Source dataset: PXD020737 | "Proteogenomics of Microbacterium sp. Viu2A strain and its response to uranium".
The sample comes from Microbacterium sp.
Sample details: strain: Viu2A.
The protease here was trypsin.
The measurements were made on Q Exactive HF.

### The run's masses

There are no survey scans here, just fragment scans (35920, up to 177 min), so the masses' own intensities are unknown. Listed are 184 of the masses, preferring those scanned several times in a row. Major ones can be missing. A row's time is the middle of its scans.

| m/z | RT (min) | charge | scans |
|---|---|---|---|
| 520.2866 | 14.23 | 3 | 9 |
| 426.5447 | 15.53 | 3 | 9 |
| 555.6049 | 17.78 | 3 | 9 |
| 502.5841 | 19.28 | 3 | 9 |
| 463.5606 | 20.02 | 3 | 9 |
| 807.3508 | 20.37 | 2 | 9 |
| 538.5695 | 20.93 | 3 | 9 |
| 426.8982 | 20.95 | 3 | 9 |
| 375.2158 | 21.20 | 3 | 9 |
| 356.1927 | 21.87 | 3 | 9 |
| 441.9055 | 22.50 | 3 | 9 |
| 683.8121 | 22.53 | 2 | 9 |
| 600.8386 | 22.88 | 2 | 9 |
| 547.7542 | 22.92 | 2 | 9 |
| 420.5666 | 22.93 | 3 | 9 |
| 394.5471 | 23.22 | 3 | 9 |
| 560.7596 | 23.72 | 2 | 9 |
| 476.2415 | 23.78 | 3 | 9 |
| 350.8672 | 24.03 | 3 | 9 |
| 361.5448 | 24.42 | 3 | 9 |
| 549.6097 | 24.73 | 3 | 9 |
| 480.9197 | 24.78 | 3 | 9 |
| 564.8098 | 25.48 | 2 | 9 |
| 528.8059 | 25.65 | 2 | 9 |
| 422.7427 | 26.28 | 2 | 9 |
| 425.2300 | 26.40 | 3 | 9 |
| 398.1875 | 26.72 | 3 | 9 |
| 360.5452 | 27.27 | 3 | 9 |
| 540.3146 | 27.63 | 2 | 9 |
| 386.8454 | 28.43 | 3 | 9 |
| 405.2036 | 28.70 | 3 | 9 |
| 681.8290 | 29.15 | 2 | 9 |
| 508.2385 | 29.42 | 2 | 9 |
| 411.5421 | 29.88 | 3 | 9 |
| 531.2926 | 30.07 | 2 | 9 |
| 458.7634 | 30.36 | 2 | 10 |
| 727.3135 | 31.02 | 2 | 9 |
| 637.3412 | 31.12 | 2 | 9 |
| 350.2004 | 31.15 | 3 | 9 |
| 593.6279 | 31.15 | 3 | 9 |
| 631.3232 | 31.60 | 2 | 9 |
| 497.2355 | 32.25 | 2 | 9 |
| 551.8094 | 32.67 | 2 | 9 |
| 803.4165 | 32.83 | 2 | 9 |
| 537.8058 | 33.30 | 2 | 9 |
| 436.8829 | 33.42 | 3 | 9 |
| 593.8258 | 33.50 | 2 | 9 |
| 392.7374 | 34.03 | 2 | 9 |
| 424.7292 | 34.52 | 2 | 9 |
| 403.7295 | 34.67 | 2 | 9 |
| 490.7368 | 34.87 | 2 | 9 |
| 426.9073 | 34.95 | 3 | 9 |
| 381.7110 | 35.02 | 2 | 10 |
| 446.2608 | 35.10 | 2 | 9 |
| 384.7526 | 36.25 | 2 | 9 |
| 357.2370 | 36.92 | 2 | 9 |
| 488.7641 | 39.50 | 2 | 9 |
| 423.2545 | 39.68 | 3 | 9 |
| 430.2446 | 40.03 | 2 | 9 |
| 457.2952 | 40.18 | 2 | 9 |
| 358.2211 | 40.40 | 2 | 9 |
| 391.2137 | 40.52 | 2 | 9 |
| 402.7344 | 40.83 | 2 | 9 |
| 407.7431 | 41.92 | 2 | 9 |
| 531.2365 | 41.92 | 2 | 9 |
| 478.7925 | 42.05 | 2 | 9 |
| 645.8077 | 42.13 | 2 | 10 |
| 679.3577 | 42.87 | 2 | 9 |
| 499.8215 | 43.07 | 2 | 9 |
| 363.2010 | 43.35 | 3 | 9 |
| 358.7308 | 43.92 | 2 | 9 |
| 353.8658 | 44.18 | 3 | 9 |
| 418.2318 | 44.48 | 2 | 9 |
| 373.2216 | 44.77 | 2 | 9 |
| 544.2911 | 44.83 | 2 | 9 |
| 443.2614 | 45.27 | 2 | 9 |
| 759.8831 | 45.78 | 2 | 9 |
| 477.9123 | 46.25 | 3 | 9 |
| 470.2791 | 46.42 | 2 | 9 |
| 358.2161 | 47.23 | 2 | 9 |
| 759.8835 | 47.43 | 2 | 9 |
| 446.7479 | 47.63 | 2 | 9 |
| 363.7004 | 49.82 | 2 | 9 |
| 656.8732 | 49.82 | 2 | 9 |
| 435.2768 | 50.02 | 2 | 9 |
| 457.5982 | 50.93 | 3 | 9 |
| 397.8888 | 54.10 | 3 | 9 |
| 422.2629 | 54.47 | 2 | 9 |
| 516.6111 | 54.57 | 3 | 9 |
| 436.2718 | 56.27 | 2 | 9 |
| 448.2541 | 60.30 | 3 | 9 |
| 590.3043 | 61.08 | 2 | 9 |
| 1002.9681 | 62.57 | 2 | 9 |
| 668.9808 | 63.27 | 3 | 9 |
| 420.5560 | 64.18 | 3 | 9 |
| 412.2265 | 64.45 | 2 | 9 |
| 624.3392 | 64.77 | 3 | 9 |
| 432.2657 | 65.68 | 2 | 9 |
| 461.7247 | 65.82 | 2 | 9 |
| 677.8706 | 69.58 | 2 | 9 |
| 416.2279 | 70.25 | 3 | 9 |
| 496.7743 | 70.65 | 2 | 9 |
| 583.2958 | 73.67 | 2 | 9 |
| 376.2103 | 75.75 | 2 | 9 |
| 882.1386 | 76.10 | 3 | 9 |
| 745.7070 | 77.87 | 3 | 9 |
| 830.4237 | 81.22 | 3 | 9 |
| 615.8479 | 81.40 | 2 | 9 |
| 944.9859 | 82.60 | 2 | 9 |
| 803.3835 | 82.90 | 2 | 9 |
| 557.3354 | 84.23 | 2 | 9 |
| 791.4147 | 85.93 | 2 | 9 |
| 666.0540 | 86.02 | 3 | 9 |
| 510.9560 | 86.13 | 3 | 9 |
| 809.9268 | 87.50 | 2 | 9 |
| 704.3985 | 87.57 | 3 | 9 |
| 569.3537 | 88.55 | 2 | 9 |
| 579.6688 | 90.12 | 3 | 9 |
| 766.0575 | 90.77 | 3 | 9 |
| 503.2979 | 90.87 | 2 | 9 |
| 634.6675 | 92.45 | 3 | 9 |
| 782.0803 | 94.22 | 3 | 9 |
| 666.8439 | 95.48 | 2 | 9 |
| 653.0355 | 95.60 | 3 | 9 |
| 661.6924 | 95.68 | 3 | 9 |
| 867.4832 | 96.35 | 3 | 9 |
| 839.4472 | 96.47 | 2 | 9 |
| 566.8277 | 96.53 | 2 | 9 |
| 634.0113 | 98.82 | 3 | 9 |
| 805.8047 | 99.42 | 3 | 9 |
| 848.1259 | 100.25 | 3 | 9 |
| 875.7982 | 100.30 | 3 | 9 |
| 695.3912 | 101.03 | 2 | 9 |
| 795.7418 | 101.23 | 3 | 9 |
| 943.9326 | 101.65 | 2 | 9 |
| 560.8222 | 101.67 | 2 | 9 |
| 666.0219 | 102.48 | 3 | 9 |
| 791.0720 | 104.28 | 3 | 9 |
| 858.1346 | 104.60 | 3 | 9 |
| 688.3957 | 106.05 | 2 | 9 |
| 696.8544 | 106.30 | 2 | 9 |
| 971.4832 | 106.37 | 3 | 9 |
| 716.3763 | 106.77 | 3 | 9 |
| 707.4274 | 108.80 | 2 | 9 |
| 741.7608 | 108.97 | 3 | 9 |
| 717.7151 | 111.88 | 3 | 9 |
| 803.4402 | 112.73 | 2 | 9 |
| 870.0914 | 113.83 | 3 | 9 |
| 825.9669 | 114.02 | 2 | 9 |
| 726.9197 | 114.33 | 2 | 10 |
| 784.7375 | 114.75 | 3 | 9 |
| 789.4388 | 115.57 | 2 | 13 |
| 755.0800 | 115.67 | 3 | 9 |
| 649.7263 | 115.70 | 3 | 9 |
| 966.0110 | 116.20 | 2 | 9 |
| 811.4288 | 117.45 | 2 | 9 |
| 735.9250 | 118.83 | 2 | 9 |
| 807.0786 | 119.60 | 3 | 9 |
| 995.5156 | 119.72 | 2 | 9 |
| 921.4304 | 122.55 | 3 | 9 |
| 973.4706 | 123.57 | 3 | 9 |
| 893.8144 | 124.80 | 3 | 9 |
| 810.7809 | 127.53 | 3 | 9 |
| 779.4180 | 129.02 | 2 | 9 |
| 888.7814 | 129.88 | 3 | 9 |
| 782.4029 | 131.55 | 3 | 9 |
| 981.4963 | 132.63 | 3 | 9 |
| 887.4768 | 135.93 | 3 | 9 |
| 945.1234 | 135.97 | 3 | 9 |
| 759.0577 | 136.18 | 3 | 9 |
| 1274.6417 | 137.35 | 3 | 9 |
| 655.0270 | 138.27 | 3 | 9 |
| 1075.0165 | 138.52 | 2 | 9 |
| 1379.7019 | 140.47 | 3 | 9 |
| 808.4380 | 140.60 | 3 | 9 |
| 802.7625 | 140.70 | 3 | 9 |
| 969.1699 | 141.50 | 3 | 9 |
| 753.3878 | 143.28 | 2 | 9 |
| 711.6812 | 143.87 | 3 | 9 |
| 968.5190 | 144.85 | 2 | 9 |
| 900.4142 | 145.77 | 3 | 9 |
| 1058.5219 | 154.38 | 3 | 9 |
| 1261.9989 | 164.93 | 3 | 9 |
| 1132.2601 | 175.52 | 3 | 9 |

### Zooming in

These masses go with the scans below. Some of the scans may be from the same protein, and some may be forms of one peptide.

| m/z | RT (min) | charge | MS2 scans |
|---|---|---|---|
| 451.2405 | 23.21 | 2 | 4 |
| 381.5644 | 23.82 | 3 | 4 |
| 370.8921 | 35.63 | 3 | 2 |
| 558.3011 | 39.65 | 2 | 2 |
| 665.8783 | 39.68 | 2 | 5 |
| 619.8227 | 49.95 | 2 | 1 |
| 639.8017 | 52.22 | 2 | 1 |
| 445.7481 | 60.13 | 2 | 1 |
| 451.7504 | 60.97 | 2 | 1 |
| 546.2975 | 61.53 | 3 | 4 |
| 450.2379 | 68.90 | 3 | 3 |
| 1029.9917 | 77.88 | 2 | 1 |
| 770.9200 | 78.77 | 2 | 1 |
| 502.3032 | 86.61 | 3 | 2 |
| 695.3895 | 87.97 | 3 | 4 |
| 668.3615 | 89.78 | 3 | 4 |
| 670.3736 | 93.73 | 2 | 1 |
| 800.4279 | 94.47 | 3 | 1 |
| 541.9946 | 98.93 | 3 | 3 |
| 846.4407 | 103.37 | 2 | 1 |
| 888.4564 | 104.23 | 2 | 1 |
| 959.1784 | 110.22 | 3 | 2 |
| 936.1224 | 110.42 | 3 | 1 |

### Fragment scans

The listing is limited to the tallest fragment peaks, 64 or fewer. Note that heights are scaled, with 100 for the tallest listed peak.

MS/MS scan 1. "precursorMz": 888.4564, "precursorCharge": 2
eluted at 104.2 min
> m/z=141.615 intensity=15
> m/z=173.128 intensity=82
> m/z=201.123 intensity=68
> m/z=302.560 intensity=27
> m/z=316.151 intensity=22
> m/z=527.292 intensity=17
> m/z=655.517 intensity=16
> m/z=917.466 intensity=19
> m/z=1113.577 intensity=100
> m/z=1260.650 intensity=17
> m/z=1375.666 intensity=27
Sequence: TVSLDFPVIDNDELAK
Probability correct: 90%
Annotated peaks:
> m/z=141.615 intensity=15 ann=unassigned
> m/z=173.128 intensity=82 ann=a2
> m/z=201.123 intensity=68 ann=b2
> m/z=302.560 intensity=27 ann=unassigned
> m/z=316.151 intensity=22 ann=internal SLD
> m/z=527.292 intensity=17 ann=unassigned
> m/z=655.517 intensity=16 ann=unassigned
> m/z=917.466 intensity=19 ann=y8
> m/z=1113.577 intensity=100 ann=y10
> m/z=1260.650 intensity=17 ann=y11
> m/z=1375.666 intensity=27 ann=y12

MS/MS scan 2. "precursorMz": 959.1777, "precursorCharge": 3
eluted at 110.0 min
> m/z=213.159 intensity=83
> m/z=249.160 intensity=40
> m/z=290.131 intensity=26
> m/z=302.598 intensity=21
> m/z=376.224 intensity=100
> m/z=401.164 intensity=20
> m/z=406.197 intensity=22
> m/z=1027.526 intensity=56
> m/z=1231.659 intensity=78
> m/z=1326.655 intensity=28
Sequence: IVYIEPDVYRPAIDPEPSTDVFVLK
Probability correct: 60%
Annotated peaks:
> m/z=213.159 intensity=83 ann=b2
> m/z=249.160 intensity=40 ann=unassigned
> m/z=290.131 intensity=26 ann=unassigned
> m/z=302.598 intensity=21 ann=unassigned
> m/z=376.224 intensity=100 ann=b3
> m/z=401.164 intensity=20 ann=internal PSTD
> m/z=406.197 intensity=22 ann=internal YIE
> m/z=1027.526 intensity=56 ann=unassigned
> m/z=1231.659 intensity=78 ann=y11
> m/z=1326.655 intensity=28 ann=unassigned

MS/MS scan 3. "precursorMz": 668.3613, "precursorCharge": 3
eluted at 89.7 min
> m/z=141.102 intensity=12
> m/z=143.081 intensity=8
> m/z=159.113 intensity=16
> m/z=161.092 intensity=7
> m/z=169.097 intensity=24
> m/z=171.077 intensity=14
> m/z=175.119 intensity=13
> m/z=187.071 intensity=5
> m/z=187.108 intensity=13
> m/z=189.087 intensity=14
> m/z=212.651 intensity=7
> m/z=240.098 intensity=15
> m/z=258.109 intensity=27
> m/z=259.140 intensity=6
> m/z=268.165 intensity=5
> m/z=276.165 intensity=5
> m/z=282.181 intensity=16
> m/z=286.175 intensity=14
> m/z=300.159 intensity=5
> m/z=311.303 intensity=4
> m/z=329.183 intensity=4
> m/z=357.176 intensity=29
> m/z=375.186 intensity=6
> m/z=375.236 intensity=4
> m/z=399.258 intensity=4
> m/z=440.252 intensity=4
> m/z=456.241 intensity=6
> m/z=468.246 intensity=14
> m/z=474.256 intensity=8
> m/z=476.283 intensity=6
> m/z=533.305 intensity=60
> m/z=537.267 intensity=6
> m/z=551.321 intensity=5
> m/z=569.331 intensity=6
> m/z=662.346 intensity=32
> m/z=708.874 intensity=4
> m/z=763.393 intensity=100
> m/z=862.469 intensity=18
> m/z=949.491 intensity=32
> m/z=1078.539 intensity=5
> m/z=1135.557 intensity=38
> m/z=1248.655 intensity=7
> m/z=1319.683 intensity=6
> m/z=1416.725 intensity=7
Sequence: STSVVLPALGESVTEGTVTR
Probability correct: 99%
Annotated peaks:
> m/z=141.102 intensity=12 ann=internal PA-CO
> m/z=143.081 intensity=8 ann=unassigned
> m/z=159.113 intensity=16 ann=internal SV-CO
> m/z=161.092 intensity=7 ann=a2
> m/z=169.097 intensity=24 ann=internal PA
> m/z=171.077 intensity=14 ann=b2-H2O
> m/z=175.119 intensity=13 ann=y1
> m/z=187.071 intensity=5 ann=internal GE
> m/z=187.108 intensity=13 ann=internal SV
> m/z=189.087 intensity=14 ann=b2
> m/z=212.651 intensity=7 ann=unassigned
> m/z=240.098 intensity=15 ann=unassigned
> m/z=258.109 intensity=27 ann=b3-H2O
> m/z=259.140 intensity=6 ann=y2-NH3
> m/z=268.165 intensity=5 ann=internal SVV-H2O
> m/z=276.165 intensity=5 ann=y2
> m/z=282.181 intensity=16 ann=internal LPA
> m/z=286.175 intensity=14 ann=internal SVV
> m/z=300.159 intensity=5 ann=unassigned
> m/z=311.303 intensity=4 ann=unassigned
> m/z=329.183 intensity=4 ann=unassigned
> m/z=357.176 intensity=29 ann=b4-H2O
> m/z=375.186 intensity=6 ann=b4
> m/z=375.236 intensity=4 ann=y3
> m/z=399.258 intensity=4 ann=internal SVVL
> m/z=440.252 intensity=4 ann=unassigned
> m/z=456.241 intensity=6 ann=b5-H2O
> m/z=468.246 intensity=14 ann=internal PALGE
> m/z=474.256 intensity=8 ann=b5
> m/z=476.283 intensity=6 ann=y4
> m/z=533.305 intensity=60 ann=y5
> m/z=537.267 intensity=6 ann=unassigned
> m/z=551.321 intensity=5 ann=unassigned
> m/z=569.331 intensity=6 ann=b6-H2O
> m/z=662.346 intensity=32 ann=y6
> m/z=708.874 intensity=4 ann=y14++
> m/z=763.393 intensity=100 ann=y7
> m/z=862.469 intensity=18 ann=y8
> m/z=949.491 intensity=32 ann=y9
> m/z=1078.539 intensity=5 ann=y10
> m/z=1135.557 intensity=38 ann=y11
> m/z=1248.655 intensity=7 ann=y12
> m/z=1319.683 intensity=6 ann=y13
> m/z=1416.725 intensity=7 ann=y14

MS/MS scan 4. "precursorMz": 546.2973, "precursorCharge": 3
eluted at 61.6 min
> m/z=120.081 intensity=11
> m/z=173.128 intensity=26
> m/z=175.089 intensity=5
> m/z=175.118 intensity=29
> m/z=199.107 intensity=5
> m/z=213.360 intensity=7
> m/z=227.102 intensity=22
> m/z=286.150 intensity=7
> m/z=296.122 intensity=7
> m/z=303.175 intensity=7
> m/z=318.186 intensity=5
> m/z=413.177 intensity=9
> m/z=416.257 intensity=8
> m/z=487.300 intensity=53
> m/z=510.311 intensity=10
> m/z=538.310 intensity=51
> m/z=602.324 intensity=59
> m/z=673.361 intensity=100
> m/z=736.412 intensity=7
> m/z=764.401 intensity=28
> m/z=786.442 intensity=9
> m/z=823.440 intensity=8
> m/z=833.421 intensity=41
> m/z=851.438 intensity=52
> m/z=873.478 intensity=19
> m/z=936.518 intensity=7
Sequence: AGGRPVPESIADAIQR
Probability correct: 99%
Annotated peaks:
> m/z=120.081 intensity=11 ann=unassigned
> m/z=173.128 intensity=26 ann=unassigned
> m/z=175.089 intensity=5 ann=unassigned
> m/z=175.118 intensity=29 ann=y1
> m/z=199.107 intensity=5 ann=internal PE-CO
> m/z=213.360 intensity=7 ann=unassigned
> m/z=227.102 intensity=22 ann=internal PE
> m/z=286.150 intensity=7 ann=y2-NH3
> m/z=296.122 intensity=7 ann=unassigned
> m/z=303.175 intensity=7 ann=y2
> m/z=318.186 intensity=5 ann=b7++
> m/z=413.177 intensity=9 ann=unassigned
> m/z=416.257 intensity=8 ann=y3
> m/z=487.300 intensity=53 ann=y4
> m/z=510.311 intensity=10 ann=a6
> m/z=538.310 intensity=51 ann=b6
> m/z=602.324 intensity=59 ann=y5
> m/z=673.361 intensity=100 ann=y6
> m/z=736.412 intensity=7 ann=a8
> m/z=764.401 intensity=28 ann=b8
> m/z=786.442 intensity=9 ann=y7
> m/z=823.440 intensity=8 ann=a9
> m/z=833.421 intensity=41 ann=b9-H2O
> m/z=851.438 intensity=52 ann=b9
> m/z=873.478 intensity=19 ann=y8
> m/z=936.518 intensity=7 ann=unassigned

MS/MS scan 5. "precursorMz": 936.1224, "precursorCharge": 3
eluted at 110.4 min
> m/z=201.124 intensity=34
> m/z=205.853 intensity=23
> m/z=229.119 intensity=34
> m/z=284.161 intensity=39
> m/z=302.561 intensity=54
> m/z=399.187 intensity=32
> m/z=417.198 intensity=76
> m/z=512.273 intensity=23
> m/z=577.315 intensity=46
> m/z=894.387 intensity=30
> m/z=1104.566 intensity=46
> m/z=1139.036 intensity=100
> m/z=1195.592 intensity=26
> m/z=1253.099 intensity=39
Sequence: TSIDLNSDLGENVADRIVSDDASMLR
Probability correct: 60%
Annotated peaks:
> m/z=201.124 intensity=34 ann=internal SI
> m/z=205.853 intensity=23 ann=unassigned
> m/z=229.119 intensity=34 ann=internal ID
> m/z=284.161 intensity=39 ann=b3-H2O
> m/z=302.561 intensity=54 ann=unassigned
> m/z=399.187 intensity=32 ann=b4-H2O
> m/z=417.198 intensity=76 ann=b4
> m/z=512.273 intensity=23 ann=b5-H2O
> m/z=577.315 intensity=46 ann=y5
> m/z=894.387 intensity=30 ann=y8
> m/z=1104.566 intensity=46 ann=unassigned
> m/z=1139.036 intensity=100 ann=y21++
> m/z=1195.592 intensity=26 ann=y22++
> m/z=1253.099 intensity=39 ann=y23++

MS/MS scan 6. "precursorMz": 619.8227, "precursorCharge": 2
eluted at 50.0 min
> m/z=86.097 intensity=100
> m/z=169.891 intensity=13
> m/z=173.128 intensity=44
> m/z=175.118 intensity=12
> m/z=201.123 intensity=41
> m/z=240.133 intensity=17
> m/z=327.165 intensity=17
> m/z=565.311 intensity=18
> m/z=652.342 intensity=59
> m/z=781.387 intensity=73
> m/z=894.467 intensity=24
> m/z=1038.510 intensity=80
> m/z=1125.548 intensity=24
Sequence: LSGSLESAGYVR
Probability correct: 99%
Annotated peaks:
> m/z=86.097 intensity=100 ann=imm(L/I)
> m/z=169.891 intensity=13 ann=unassigned
> m/z=173.128 intensity=44 ann=a2
> m/z=175.118 intensity=12 ann=y1
> m/z=201.123 intensity=41 ann=b2
> m/z=240.133 intensity=17 ann=b3-H2O
> m/z=327.165 intensity=17 ann=b4-H2O
> m/z=565.311 intensity=18 ann=y5
> m/z=652.342 intensity=59 ann=y6
> m/z=781.387 intensity=73 ann=y7
> m/z=894.467 intensity=24 ann=y8
> m/z=1038.510 intensity=80 ann=y10
> m/z=1125.548 intensity=24 ann=y11

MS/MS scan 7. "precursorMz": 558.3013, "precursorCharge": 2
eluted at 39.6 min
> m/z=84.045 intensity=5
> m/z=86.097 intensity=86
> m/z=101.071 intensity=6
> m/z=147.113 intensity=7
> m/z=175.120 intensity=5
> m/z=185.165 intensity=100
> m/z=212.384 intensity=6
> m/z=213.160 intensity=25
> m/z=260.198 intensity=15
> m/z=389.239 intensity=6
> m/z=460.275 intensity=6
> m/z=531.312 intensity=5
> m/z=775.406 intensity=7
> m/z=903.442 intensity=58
Sequence: LVDEQAAELK
Probability correct: 99%
Annotated peaks:
> m/z=84.045 intensity=5 ann=imm(E-H2O)
> m/z=86.097 intensity=86 ann=imm(L/I)
> m/z=101.071 intensity=6 ann=imm(Q)
> m/z=147.113 intensity=7 ann=y1
> m/z=175.120 intensity=5 ann=unassigned
> m/z=185.165 intensity=100 ann=a2
> m/z=212.384 intensity=6 ann=unassigned
> m/z=213.160 intensity=25 ann=b2
> m/z=260.198 intensity=15 ann=y2
> m/z=389.239 intensity=6 ann=y3
> m/z=460.275 intensity=6 ann=y4
> m/z=531.312 intensity=5 ann=y5
> m/z=775.406 intensity=7 ann=unassigned
> m/z=903.442 intensity=58 ann=y8

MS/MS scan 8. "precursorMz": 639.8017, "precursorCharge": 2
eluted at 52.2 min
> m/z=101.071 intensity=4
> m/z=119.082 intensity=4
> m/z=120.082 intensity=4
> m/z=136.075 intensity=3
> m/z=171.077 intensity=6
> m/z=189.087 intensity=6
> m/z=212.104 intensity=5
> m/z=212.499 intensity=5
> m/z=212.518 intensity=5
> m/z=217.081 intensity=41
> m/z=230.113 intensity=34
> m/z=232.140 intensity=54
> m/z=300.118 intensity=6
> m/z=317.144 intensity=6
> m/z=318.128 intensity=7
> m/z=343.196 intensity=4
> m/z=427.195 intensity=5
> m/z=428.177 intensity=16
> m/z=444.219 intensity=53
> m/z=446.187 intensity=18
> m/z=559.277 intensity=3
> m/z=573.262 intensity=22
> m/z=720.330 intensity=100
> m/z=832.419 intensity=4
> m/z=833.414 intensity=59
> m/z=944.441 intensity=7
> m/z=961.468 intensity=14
Sequence: TDTQIFEPDGR
Probability correct: 99%
Annotated peaks:
> m/z=101.071 intensity=4 ann=imm(Q)
> m/z=119.082 intensity=4 ann=unassigned
> m/z=120.082 intensity=4 ann=imm(F)
> m/z=136.075 intensity=3 ann=unassigned
> m/z=171.077 intensity=6 ann=unassigned
> m/z=189.087 intensity=6 ann=a2
> m/z=212.104 intensity=5 ann=internal TQ-H2O
> m/z=212.499 intensity=5 ann=unassigned
> m/z=212.518 intensity=5 ann=unassigned
> m/z=217.081 intensity=41 ann=b2
> m/z=230.113 intensity=34 ann=internal TQ
> m/z=232.140 intensity=54 ann=y2
> m/z=300.118 intensity=6 ann=b3-H2O
> m/z=317.144 intensity=6 ann=unassigned
> m/z=318.128 intensity=7 ann=b3
> m/z=343.196 intensity=4 ann=internal TQI
> m/z=427.195 intensity=5 ann=y4-NH3
> m/z=428.177 intensity=16 ann=b4-H2O
> m/z=444.219 intensity=53 ann=y4
> m/z=446.187 intensity=18 ann=b4
> m/z=559.277 intensity=3 ann=unassigned
> m/z=573.262 intensity=22 ann=y5
> m/z=720.330 intensity=100 ann=y6
> m/z=832.419 intensity=4 ann=unassigned
> m/z=833.414 intensity=59 ann=y7
> m/z=944.441 intensity=7 ann=y8-NH3
> m/z=961.468 intensity=14 ann=y8

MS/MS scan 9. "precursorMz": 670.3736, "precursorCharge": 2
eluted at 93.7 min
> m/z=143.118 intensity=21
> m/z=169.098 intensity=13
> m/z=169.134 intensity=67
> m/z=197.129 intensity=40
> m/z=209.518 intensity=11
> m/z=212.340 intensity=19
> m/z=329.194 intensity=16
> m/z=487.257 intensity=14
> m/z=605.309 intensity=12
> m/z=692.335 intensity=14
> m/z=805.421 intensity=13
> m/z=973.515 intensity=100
Sequence: GIPVPALSFEPGR
Probability correct: 90%
Annotated peaks:
> m/z=143.118 intensity=21 ann=a2
> m/z=169.098 intensity=13 ann=internal PA
> m/z=169.134 intensity=67 ann=internal PV-CO
> m/z=197.129 intensity=40 ann=internal PV
> m/z=209.518 intensity=11 ann=unassigned
> m/z=212.340 intensity=19 ann=unassigned
> m/z=329.194 intensity=16 ann=y3
> m/z=487.257 intensity=14 ann=y9++
> m/z=605.309 intensity=12 ann=y5
> m/z=692.335 intensity=14 ann=y6
> m/z=805.421 intensity=13 ann=y7
> m/z=973.515 intensity=100 ann=y9

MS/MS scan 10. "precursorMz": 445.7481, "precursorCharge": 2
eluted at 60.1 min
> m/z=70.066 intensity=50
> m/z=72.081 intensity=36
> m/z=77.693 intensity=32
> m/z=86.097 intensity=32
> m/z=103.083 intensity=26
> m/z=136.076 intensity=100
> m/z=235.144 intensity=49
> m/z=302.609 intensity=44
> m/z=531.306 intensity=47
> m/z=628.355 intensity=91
Sequence: VYPWVAR
Probability correct: 90%
Annotated peaks:
> m/z=70.066 intensity=50 ann=imm(P)
> m/z=72.081 intensity=36 ann=imm(V)
> m/z=77.693 intensity=32 ann=unassigned
> m/z=86.097 intensity=32 ann=unassigned
> m/z=103.083 intensity=26 ann=unassigned
> m/z=136.076 intensity=100 ann=imm(Y)
> m/z=235.144 intensity=49 ann=a2
> m/z=302.609 intensity=44 ann=unassigned
> m/z=531.306 intensity=47 ann=y4
> m/z=628.355 intensity=91 ann=y5

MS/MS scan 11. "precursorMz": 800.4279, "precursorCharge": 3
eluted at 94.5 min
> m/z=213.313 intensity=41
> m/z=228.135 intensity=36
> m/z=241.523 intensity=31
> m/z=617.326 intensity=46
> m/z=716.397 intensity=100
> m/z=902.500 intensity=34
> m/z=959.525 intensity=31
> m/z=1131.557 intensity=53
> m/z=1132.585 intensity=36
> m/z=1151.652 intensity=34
Sequence: VQYTIHGGVLTVDGGSVVEELRA
Probability correct: 90%
Annotated peaks:
> m/z=213.313 intensity=41 ann=unassigned
> m/z=228.135 intensity=36 ann=b2
> m/z=241.523 intensity=31 ann=unassigned
> m/z=617.326 intensity=46 ann=y5
> m/z=716.397 intensity=100 ann=y6
> m/z=902.500 intensity=34 ann=y8
> m/z=959.525 intensity=31 ann=y9
> m/z=1131.557 intensity=53 ann=y11
> m/z=1132.585 intensity=36 ann=unassigned
> m/z=1151.652 intensity=34 ann=unassigned

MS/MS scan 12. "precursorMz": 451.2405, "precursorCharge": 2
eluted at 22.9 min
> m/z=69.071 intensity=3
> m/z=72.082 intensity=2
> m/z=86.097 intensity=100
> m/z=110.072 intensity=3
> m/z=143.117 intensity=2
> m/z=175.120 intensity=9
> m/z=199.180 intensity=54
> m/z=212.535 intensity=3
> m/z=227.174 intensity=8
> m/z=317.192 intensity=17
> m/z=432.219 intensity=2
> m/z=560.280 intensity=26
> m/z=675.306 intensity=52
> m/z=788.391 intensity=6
Sequence: IIDGADAAR
Probability correct: 99%
Annotated peaks:
> m/z=69.071 intensity=3 ann=unassigned
> m/z=72.082 intensity=2 ann=unassigned
> m/z=86.097 intensity=100 ann=imm(L/I)
> m/z=110.072 intensity=3 ann=unassigned
> m/z=143.117 intensity=2 ann=unassigned
> m/z=175.120 intensity=9 ann=y1
> m/z=199.180 intensity=54 ann=a2
> m/z=212.535 intensity=3 ann=unassigned
> m/z=227.174 intensity=8 ann=b2
> m/z=317.192 intensity=17 ann=y3
> m/z=432.219 intensity=2 ann=y4
> m/z=560.280 intensity=26 ann=y6
> m/z=675.306 intensity=52 ann=y7
> m/z=788.391 intensity=6 ann=y8

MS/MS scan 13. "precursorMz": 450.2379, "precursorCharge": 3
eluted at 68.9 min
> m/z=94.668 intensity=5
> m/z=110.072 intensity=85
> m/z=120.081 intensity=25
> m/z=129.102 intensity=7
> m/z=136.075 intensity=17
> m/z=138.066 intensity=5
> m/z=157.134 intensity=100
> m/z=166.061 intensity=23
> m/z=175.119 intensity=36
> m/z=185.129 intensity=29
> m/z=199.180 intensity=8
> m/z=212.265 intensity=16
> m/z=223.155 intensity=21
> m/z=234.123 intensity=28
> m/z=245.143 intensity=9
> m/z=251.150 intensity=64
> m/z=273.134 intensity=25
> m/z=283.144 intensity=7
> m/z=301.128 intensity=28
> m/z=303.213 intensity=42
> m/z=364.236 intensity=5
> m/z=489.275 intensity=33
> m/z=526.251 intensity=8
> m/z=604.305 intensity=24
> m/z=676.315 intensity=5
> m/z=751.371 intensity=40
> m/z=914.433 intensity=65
Sequence: ALLHYFDGEKR
Probability correct: 99%
Annotated peaks:
> m/z=94.668 intensity=5 ann=unassigned
> m/z=110.072 intensity=85 ann=imm(H)
> m/z=120.081 intensity=25 ann=imm(F)
> m/z=129.102 intensity=7 ann=unassigned
> m/z=136.075 intensity=17 ann=imm(Y)
> m/z=138.066 intensity=5 ann=unassigned
> m/z=157.134 intensity=100 ann=a2
> m/z=166.061 intensity=23 ann=unassigned
> m/z=175.119 intensity=36 ann=y1
> m/z=185.129 intensity=29 ann=b2
> m/z=199.180 intensity=8 ann=unassigned
> m/z=212.265 intensity=16 ann=unassigned
> m/z=223.155 intensity=21 ann=internal LH-CO
> m/z=234.123 intensity=28 ann=unassigned
> m/z=245.143 intensity=9 ann=y4++
> m/z=251.150 intensity=64 ann=internal LH
> m/z=273.134 intensity=25 ann=internal HY-CO
> m/z=283.144 intensity=7 ann=unassigned
> m/z=301.128 intensity=28 ann=internal HY
> m/z=303.213 intensity=42 ann=y2
> m/z=364.236 intensity=5 ann=internal LLH
> m/z=489.275 intensity=33 ann=y4
> m/z=526.251 intensity=8 ann=y8++
> m/z=604.305 intensity=24 ann=y5
> m/z=676.315 intensity=5 ann=unassigned
> m/z=751.371 intensity=40 ann=y6
> m/z=914.433 intensity=65 ann=y7

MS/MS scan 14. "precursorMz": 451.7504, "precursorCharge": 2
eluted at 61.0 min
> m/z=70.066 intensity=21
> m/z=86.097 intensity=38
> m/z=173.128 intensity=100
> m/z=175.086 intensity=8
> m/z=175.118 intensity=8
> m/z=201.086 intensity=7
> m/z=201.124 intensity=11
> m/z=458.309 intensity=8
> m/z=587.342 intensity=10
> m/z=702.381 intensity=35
Sequence: SLDEIIGR
Probability correct: 99%
Annotated peaks:
> m/z=70.066 intensity=21 ann=unassigned
> m/z=86.097 intensity=38 ann=imm(L/I)
> m/z=173.128 intensity=100 ann=a2
> m/z=175.086 intensity=8 ann=unassigned
> m/z=175.118 intensity=8 ann=y1
> m/z=201.086 intensity=7 ann=unassigned
> m/z=201.124 intensity=11 ann=b2
> m/z=458.309 intensity=8 ann=y4
> m/z=587.342 intensity=10 ann=y5
> m/z=702.381 intensity=35 ann=y6

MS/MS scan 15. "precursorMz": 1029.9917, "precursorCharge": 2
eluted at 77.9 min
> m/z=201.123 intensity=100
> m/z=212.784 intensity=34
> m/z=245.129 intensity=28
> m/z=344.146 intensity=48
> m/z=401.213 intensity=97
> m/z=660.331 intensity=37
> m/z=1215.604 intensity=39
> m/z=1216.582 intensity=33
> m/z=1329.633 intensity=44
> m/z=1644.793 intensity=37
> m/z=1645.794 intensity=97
Sequence: DIDAPFANGEQLQSTAPER
Probability correct: 90%
Annotated peaks:
> m/z=201.123 intensity=100 ann=a2
> m/z=212.784 intensity=34 ann=unassigned
> m/z=245.129 intensity=28 ann=internal PF
> m/z=344.146 intensity=48 ann=b3
> m/z=401.213 intensity=97 ann=y3
> m/z=660.331 intensity=37 ann=y6
> m/z=1215.604 intensity=39 ann=y11
> m/z=1216.582 intensity=33 ann=unassigned
> m/z=1329.633 intensity=44 ann=y12
> m/z=1644.793 intensity=37 ann=y15
> m/z=1645.794 intensity=97 ann=unassigned

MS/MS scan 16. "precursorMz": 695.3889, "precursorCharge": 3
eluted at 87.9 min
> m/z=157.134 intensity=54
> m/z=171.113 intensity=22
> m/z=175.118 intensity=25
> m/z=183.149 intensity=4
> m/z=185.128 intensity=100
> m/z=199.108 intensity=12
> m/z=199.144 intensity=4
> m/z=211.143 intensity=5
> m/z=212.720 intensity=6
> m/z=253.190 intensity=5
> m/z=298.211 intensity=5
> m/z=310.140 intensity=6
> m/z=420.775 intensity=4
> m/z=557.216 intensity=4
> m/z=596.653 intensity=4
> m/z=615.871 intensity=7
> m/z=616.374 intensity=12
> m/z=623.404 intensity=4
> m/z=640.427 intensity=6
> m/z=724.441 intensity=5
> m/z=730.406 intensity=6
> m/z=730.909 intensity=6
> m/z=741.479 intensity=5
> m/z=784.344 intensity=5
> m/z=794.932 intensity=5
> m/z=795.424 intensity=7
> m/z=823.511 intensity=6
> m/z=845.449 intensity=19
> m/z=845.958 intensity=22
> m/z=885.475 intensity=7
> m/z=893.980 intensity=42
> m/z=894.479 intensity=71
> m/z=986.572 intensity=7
Sequence: LALPTENDNLYVTPLVRR
Probability correct: 99%
Annotated peaks:
> m/z=157.134 intensity=54 ann=a2
> m/z=171.113 intensity=22 ann=internal PT-CO
> m/z=175.118 intensity=25 ann=y1
> m/z=183.149 intensity=4 ann=internal LP-CO
> m/z=185.128 intensity=100 ann=b2
> m/z=199.108 intensity=12 ann=internal PT
> m/z=199.144 intensity=4 ann=unassigned
> m/z=211.143 intensity=5 ann=internal LP
> m/z=212.720 intensity=6 ann=unassigned
> m/z=253.190 intensity=5 ann=unassigned
> m/z=298.211 intensity=5 ann=b3
> m/z=310.140 intensity=6 ann=unassigned
> m/z=420.775 intensity=4 ann=y7++
> m/z=557.216 intensity=4 ann=unassigned
> m/z=596.653 intensity=4 ann=unassigned
> m/z=615.871 intensity=7 ann=y10++
> m/z=616.374 intensity=12 ann=unassigned
> m/z=623.404 intensity=4 ann=y5-NH3
> m/z=640.427 intensity=6 ann=y5
> m/z=724.441 intensity=5 ann=y6-NH3
> m/z=730.406 intensity=6 ann=y12++
> m/z=730.909 intensity=6 ann=y12++ isotope
> m/z=741.479 intensity=5 ann=y6
> m/z=784.344 intensity=5 ann=unassigned
> m/z=794.932 intensity=5 ann=y13++
> m/z=795.424 intensity=7 ann=unassigned
> m/z=823.511 intensity=6 ann=y7-NH3
> m/z=845.449 intensity=19 ann=y14++
> m/z=845.958 intensity=22 ann=y14++ isotope
> m/z=885.475 intensity=7 ann=y15-NH3++
> m/z=893.980 intensity=42 ann=y15++
> m/z=894.479 intensity=71 ann=y15++ isotope
> m/z=986.572 intensity=7 ann=y8-NH3

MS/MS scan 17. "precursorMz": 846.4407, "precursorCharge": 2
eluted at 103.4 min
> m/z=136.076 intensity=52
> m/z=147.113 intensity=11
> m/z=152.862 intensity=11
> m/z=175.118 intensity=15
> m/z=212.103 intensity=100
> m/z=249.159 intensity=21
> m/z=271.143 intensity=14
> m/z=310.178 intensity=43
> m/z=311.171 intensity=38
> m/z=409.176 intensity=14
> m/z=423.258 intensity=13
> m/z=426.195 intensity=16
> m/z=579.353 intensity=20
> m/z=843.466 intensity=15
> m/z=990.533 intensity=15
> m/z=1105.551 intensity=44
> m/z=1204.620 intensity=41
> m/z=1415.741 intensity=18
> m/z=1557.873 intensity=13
Sequence: LYPNVDFYTGVIYK
Probability correct: 99%
Annotated peaks:
> m/z=136.076 intensity=52 ann=imm(Y)
> m/z=147.113 intensity=11 ann=y1
> m/z=152.862 intensity=11 ann=unassigned
> m/z=175.118 intensity=15 ann=unassigned
> m/z=212.103 intensity=100 ann=internal PN
> m/z=249.159 intensity=21 ann=a2
> m/z=271.143 intensity=14 ann=unassigned
> m/z=310.178 intensity=43 ann=y2
> m/z=311.171 intensity=38 ann=internal PNV
> m/z=409.176 intensity=14 ann=unassigned
> m/z=423.258 intensity=13 ann=y3
> m/z=426.195 intensity=16 ann=unassigned
> m/z=579.353 intensity=20 ann=y5
> m/z=843.466 intensity=15 ann=y7
> m/z=990.533 intensity=15 ann=y8
> m/z=1105.551 intensity=44 ann=y9
> m/z=1204.620 intensity=41 ann=y10
> m/z=1415.741 intensity=18 ann=y12
> m/z=1557.873 intensity=13 ann=unassigned

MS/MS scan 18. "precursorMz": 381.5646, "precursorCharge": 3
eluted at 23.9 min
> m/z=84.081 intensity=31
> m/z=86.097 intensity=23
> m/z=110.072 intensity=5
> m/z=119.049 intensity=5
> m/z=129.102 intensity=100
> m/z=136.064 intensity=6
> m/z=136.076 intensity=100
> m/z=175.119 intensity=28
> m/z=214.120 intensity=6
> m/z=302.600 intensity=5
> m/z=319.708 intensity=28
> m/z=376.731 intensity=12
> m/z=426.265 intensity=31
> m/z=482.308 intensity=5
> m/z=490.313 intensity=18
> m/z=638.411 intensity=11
Sequence: YKVNPPLRR
Probability correct: 99%
Annotated peaks:
> m/z=84.081 intensity=31 ann=imm(K-NH3)
> m/z=86.097 intensity=23 ann=imm(L/I)
> m/z=110.072 intensity=5 ann=unassigned
> m/z=119.049 intensity=5 ann=unassigned
> m/z=129.102 intensity=100 ann=unassigned
> m/z=136.064 intensity=6 ann=unassigned
> m/z=136.076 intensity=100 ann=imm(Y)
> m/z=175.119 intensity=28 ann=y1
> m/z=214.120 intensity=6 ann=internal VN
> m/z=302.600 intensity=5 ann=unassigned
> m/z=319.708 intensity=28 ann=y5++
> m/z=376.731 intensity=12 ann=y6++
> m/z=426.265 intensity=31 ann=y7++
> m/z=482.308 intensity=5 ann=unassigned
> m/z=490.313 intensity=18 ann=y8++
> m/z=638.411 intensity=11 ann=y5

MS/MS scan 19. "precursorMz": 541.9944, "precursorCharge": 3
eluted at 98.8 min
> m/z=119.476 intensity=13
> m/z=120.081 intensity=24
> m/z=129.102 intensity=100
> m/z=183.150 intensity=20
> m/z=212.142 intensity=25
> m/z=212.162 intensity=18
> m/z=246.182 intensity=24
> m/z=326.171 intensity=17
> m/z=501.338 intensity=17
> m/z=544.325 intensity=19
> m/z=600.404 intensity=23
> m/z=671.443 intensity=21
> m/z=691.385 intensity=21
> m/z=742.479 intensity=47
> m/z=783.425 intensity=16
Sequence: LKPLDESVAAVAAIVK
Probability correct: 90%
Annotated peaks:
> m/z=119.476 intensity=13 ann=unassigned
> m/z=120.081 intensity=24 ann=unassigned
> m/z=129.102 intensity=100 ann=y1-H2O
> m/z=183.150 intensity=20 ann=unassigned
> m/z=212.142 intensity=25 ann=unassigned
> m/z=212.162 intensity=18 ann=unassigned
> m/z=246.182 intensity=24 ann=y2
> m/z=326.171 intensity=17 ann=internal PLD
> m/z=501.338 intensity=17 ann=y5
> m/z=544.325 intensity=19 ann=unassigned
> m/z=600.404 intensity=23 ann=y6
> m/z=671.443 intensity=21 ann=y7
> m/z=691.385 intensity=21 ann=unassigned
> m/z=742.479 intensity=47 ann=y8
> m/z=783.425 intensity=16 ann=b7

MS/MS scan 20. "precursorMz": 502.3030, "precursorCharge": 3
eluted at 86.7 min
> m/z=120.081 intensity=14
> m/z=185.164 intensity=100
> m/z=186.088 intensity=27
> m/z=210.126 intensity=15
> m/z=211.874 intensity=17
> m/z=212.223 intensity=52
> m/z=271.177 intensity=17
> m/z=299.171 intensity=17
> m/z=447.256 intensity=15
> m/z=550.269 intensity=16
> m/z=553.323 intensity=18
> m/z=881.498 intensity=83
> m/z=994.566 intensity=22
Sequence: IVGAGLLGASIGHALR
Probability correct: 60%
Annotated peaks:
> m/z=120.081 intensity=14 ann=unassigned
> m/z=185.164 intensity=100 ann=a2
> m/z=186.088 intensity=27 ann=internal GAG
> m/z=210.126 intensity=15 ann=unassigned
> m/z=211.874 intensity=17 ann=unassigned
> m/z=212.223 intensity=52 ann=unassigned
> m/z=271.177 intensity=17 ann=y2-NH3
> m/z=299.171 intensity=17 ann=internal GAGL
> m/z=447.256 intensity=15 ann=unassigned
> m/z=550.269 intensity=16 ann=unassigned
> m/z=553.323 intensity=18 ann=y5
> m/z=881.498 intensity=83 ann=y9
> m/z=994.566 intensity=22 ann=y10

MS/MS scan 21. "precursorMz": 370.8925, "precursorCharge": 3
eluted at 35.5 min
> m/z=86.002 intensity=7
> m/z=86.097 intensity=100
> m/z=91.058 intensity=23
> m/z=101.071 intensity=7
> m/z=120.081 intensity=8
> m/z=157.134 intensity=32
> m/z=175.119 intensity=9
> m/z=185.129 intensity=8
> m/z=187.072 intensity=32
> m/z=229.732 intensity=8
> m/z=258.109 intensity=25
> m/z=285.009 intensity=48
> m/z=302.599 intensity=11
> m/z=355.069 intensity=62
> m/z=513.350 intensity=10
Sequence: IALNADKPLR
Probability correct: 90%
Annotated peaks:
> m/z=86.002 intensity=7 ann=unassigned
> m/z=86.097 intensity=100 ann=imm(L/I)
> m/z=91.058 intensity=23 ann=unassigned
> m/z=101.071 intensity=7 ann=unassigned
> m/z=120.081 intensity=8 ann=unassigned
> m/z=157.134 intensity=32 ann=a2
> m/z=175.119 intensity=9 ann=y1
> m/z=185.129 intensity=8 ann=b2
> m/z=187.072 intensity=32 ann=internal AD
> m/z=229.732 intensity=8 ann=unassigned
> m/z=258.109 intensity=25 ann=unassigned
> m/z=285.009 intensity=48 ann=unassigned
> m/z=302.599 intensity=11 ann=unassigned
> m/z=355.069 intensity=62 ann=unassigned
> m/z=513.350 intensity=10 ann=y4

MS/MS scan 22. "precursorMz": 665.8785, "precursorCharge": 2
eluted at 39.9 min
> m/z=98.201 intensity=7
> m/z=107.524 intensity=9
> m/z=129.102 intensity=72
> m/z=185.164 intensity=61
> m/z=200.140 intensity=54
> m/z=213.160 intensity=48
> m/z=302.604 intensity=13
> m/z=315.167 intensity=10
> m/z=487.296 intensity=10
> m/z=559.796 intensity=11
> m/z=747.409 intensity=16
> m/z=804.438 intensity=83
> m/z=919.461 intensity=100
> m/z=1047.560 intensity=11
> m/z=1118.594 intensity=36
Sequence: LVAKDGPYAQLR
Probability correct: 99%
Annotated peaks:
> m/z=98.201 intensity=7 ann=unassigned
> m/z=107.524 intensity=9 ann=unassigned
> m/z=129.102 intensity=72 ann=unassigned
> m/z=185.164 intensity=61 ann=a2
> m/z=200.140 intensity=54 ann=internal AK
> m/z=213.160 intensity=48 ann=b2
> m/z=302.604 intensity=13 ann=unassigned
> m/z=315.167 intensity=10 ann=internal AKD
> m/z=487.296 intensity=10 ann=y4
> m/z=559.796 intensity=11 ann=y10++
> m/z=747.409 intensity=16 ann=y6
> m/z=804.438 intensity=83 ann=y7
> m/z=919.461 intensity=100 ann=y8
> m/z=1047.560 intensity=11 ann=y9
> m/z=1118.594 intensity=36 ann=y10

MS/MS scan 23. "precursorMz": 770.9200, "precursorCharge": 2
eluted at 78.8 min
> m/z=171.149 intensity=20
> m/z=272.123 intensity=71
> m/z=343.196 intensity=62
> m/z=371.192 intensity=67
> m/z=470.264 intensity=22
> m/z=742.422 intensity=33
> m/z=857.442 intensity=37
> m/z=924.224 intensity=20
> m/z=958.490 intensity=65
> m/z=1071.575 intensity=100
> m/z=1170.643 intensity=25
Sequence: GVDVVLTDASPAQLR
Probability correct: 90%
Annotated peaks:
> m/z=171.149 intensity=20 ann=unassigned
> m/z=272.123 intensity=71 ann=b3
> m/z=343.196 intensity=62 ann=a4
> m/z=371.192 intensity=67 ann=b4
> m/z=470.264 intensity=22 ann=b5
> m/z=742.422 intensity=33 ann=y7
> m/z=857.442 intensity=37 ann=y8
> m/z=924.224 intensity=20 ann=unassigned
> m/z=958.490 intensity=65 ann=y9
> m/z=1071.575 intensity=100 ann=y10
> m/z=1170.643 intensity=25 ann=y11

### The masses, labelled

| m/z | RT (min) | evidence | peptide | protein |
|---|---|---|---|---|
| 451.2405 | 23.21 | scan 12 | IIDGADAAR | Dihydrolipoamide acetyltransferase component of pyruvate dehydrogenase complex (A0A4Y4BAF7) |
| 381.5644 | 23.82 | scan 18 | YKVNPPLRR | pyrC |
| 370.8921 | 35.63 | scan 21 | IALNADKPLR | Cation diffusion facilitator family transporter (A0ACD4B7Z8) |
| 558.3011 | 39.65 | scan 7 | LVDEQAAELK | Glutamate synthase (A0A4Y4B5C8) |
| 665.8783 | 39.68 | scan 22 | LVAKDGPYAQLR | rplB |
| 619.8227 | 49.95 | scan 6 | LSGSLESAGYVR | miaB |
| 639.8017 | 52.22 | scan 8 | TDTQIFEPDGR | Alpha/beta hydrolase (A0ACD4B3A5) |
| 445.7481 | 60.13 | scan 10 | VYPWVAR | Glutamate synthase (A0A4Y4B5C8) |
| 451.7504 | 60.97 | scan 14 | SLDEIIGR | Glutamate synthase (A0A4Y4B5C8) |
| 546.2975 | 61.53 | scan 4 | AGGRPVPESIADAIQR | Isocitrate lyase/phosphoenolpyruvate mutase family protein (A0AAJ5SH37) |
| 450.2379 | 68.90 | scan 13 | ALLHYFDGEKR | rplB |
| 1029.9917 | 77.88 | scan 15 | DIDAPFANGEQLQSTAPER | Alpha/beta hydrolase (A0ACD4B3A5) |
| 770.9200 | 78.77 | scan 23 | GVDVVLTDASPAQLR | Prephenate dehydrogenase (A0AAD3X5V1) |
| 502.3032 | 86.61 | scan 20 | IVGAGLLGASIGHALR (uncertain) | Prephenate dehydrogenase (A0AAD3X5V1), if the peptide is right |
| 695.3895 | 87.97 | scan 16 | LALPTENDNLYVTPLVRR | Dihydrolipoamide acetyltransferase component of pyruvate dehydrogenase complex (A0A4Y4BAF7) |
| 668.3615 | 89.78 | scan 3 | STSVVLPALGESVTEGTVTR | Dihydrolipoamide acetyltransferase component of pyruvate dehydrogenase complex (A0A4Y4BAF7) |
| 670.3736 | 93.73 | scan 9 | GIPVPALSFEPGR | lysA |
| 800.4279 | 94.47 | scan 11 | VQYTIHGGVLTVDGGSVVEELRA | pyrC |
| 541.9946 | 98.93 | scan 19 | LKPLDESVAAVAAIVK | Isocitrate lyase/phosphoenolpyruvate mutase family protein (A0AAJ5SH37) |
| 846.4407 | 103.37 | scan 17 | LYPNVDFYTGVIYK | gltA |
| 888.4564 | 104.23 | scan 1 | TVSLDFPVIDNDELAK | Glutamate synthase (A0A4Y4B5C8) |
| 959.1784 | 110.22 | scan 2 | IVYIEPDVYRPAIDPEPSTDVFVLK (uncertain) | Cation diffusion facilitator family transporter (A0ACD4B7Z8), if the peptide is right |
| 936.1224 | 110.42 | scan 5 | TSIDLNSDLGENVADRIVSDDASMLR (uncertain) | pxpA, if the peptide is right |

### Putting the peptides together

- Scans 1, 7, 10 and 14: 4 peptides of Glutamate synthase (MLI01_18760, A0A4Y4B5C8, Microbacterium maritypicum). These scans cover residues 562-577, 845-854, 977-983 and 1185-1192 of its 1525 residues.
- Scans 3, 12 and 16: 3 peptides of Dihydrolipoamide acetyltransferase component of pyruvate dehydrogenase complex (MLI01_19820, A0A4Y4BAF7, Microbacterium maritypicum). These scans cover residues 2-21, 283-300 and 560-568 of its 588 residues.
- Scans 4 and 19: 2 peptides of Isocitrate lyase/phosphoenolpyruvate mutase family protein (PWF71_09870, A0AAJ5SH37, Microbacterium maritypicum). These scans cover residues 113-128 and 149-164 of its 256 residues.
- Scans 8 and 15: 2 peptides of Alpha/beta hydrolase (NMQ05_11985, A0ACD4B3A5, Microbacterium maritypicum). These scans cover residues 2-12 and 141-159 of its 191 residues.
- Scans 11 and 18: 2 peptides of Dihydroorotase (pyrC, A0AAD3X5H9, Microbacterium maritypicum). These scans cover residues 274-282 and 412-434 of its 434 residues.
- Scans 13 and 22: 2 peptides of 50S ribosomal protein L2 (rplB, A0ACD4B3S3, Microbacterium maritypicum). These scans cover residues 93-103 and 165-176 of its 279 residues.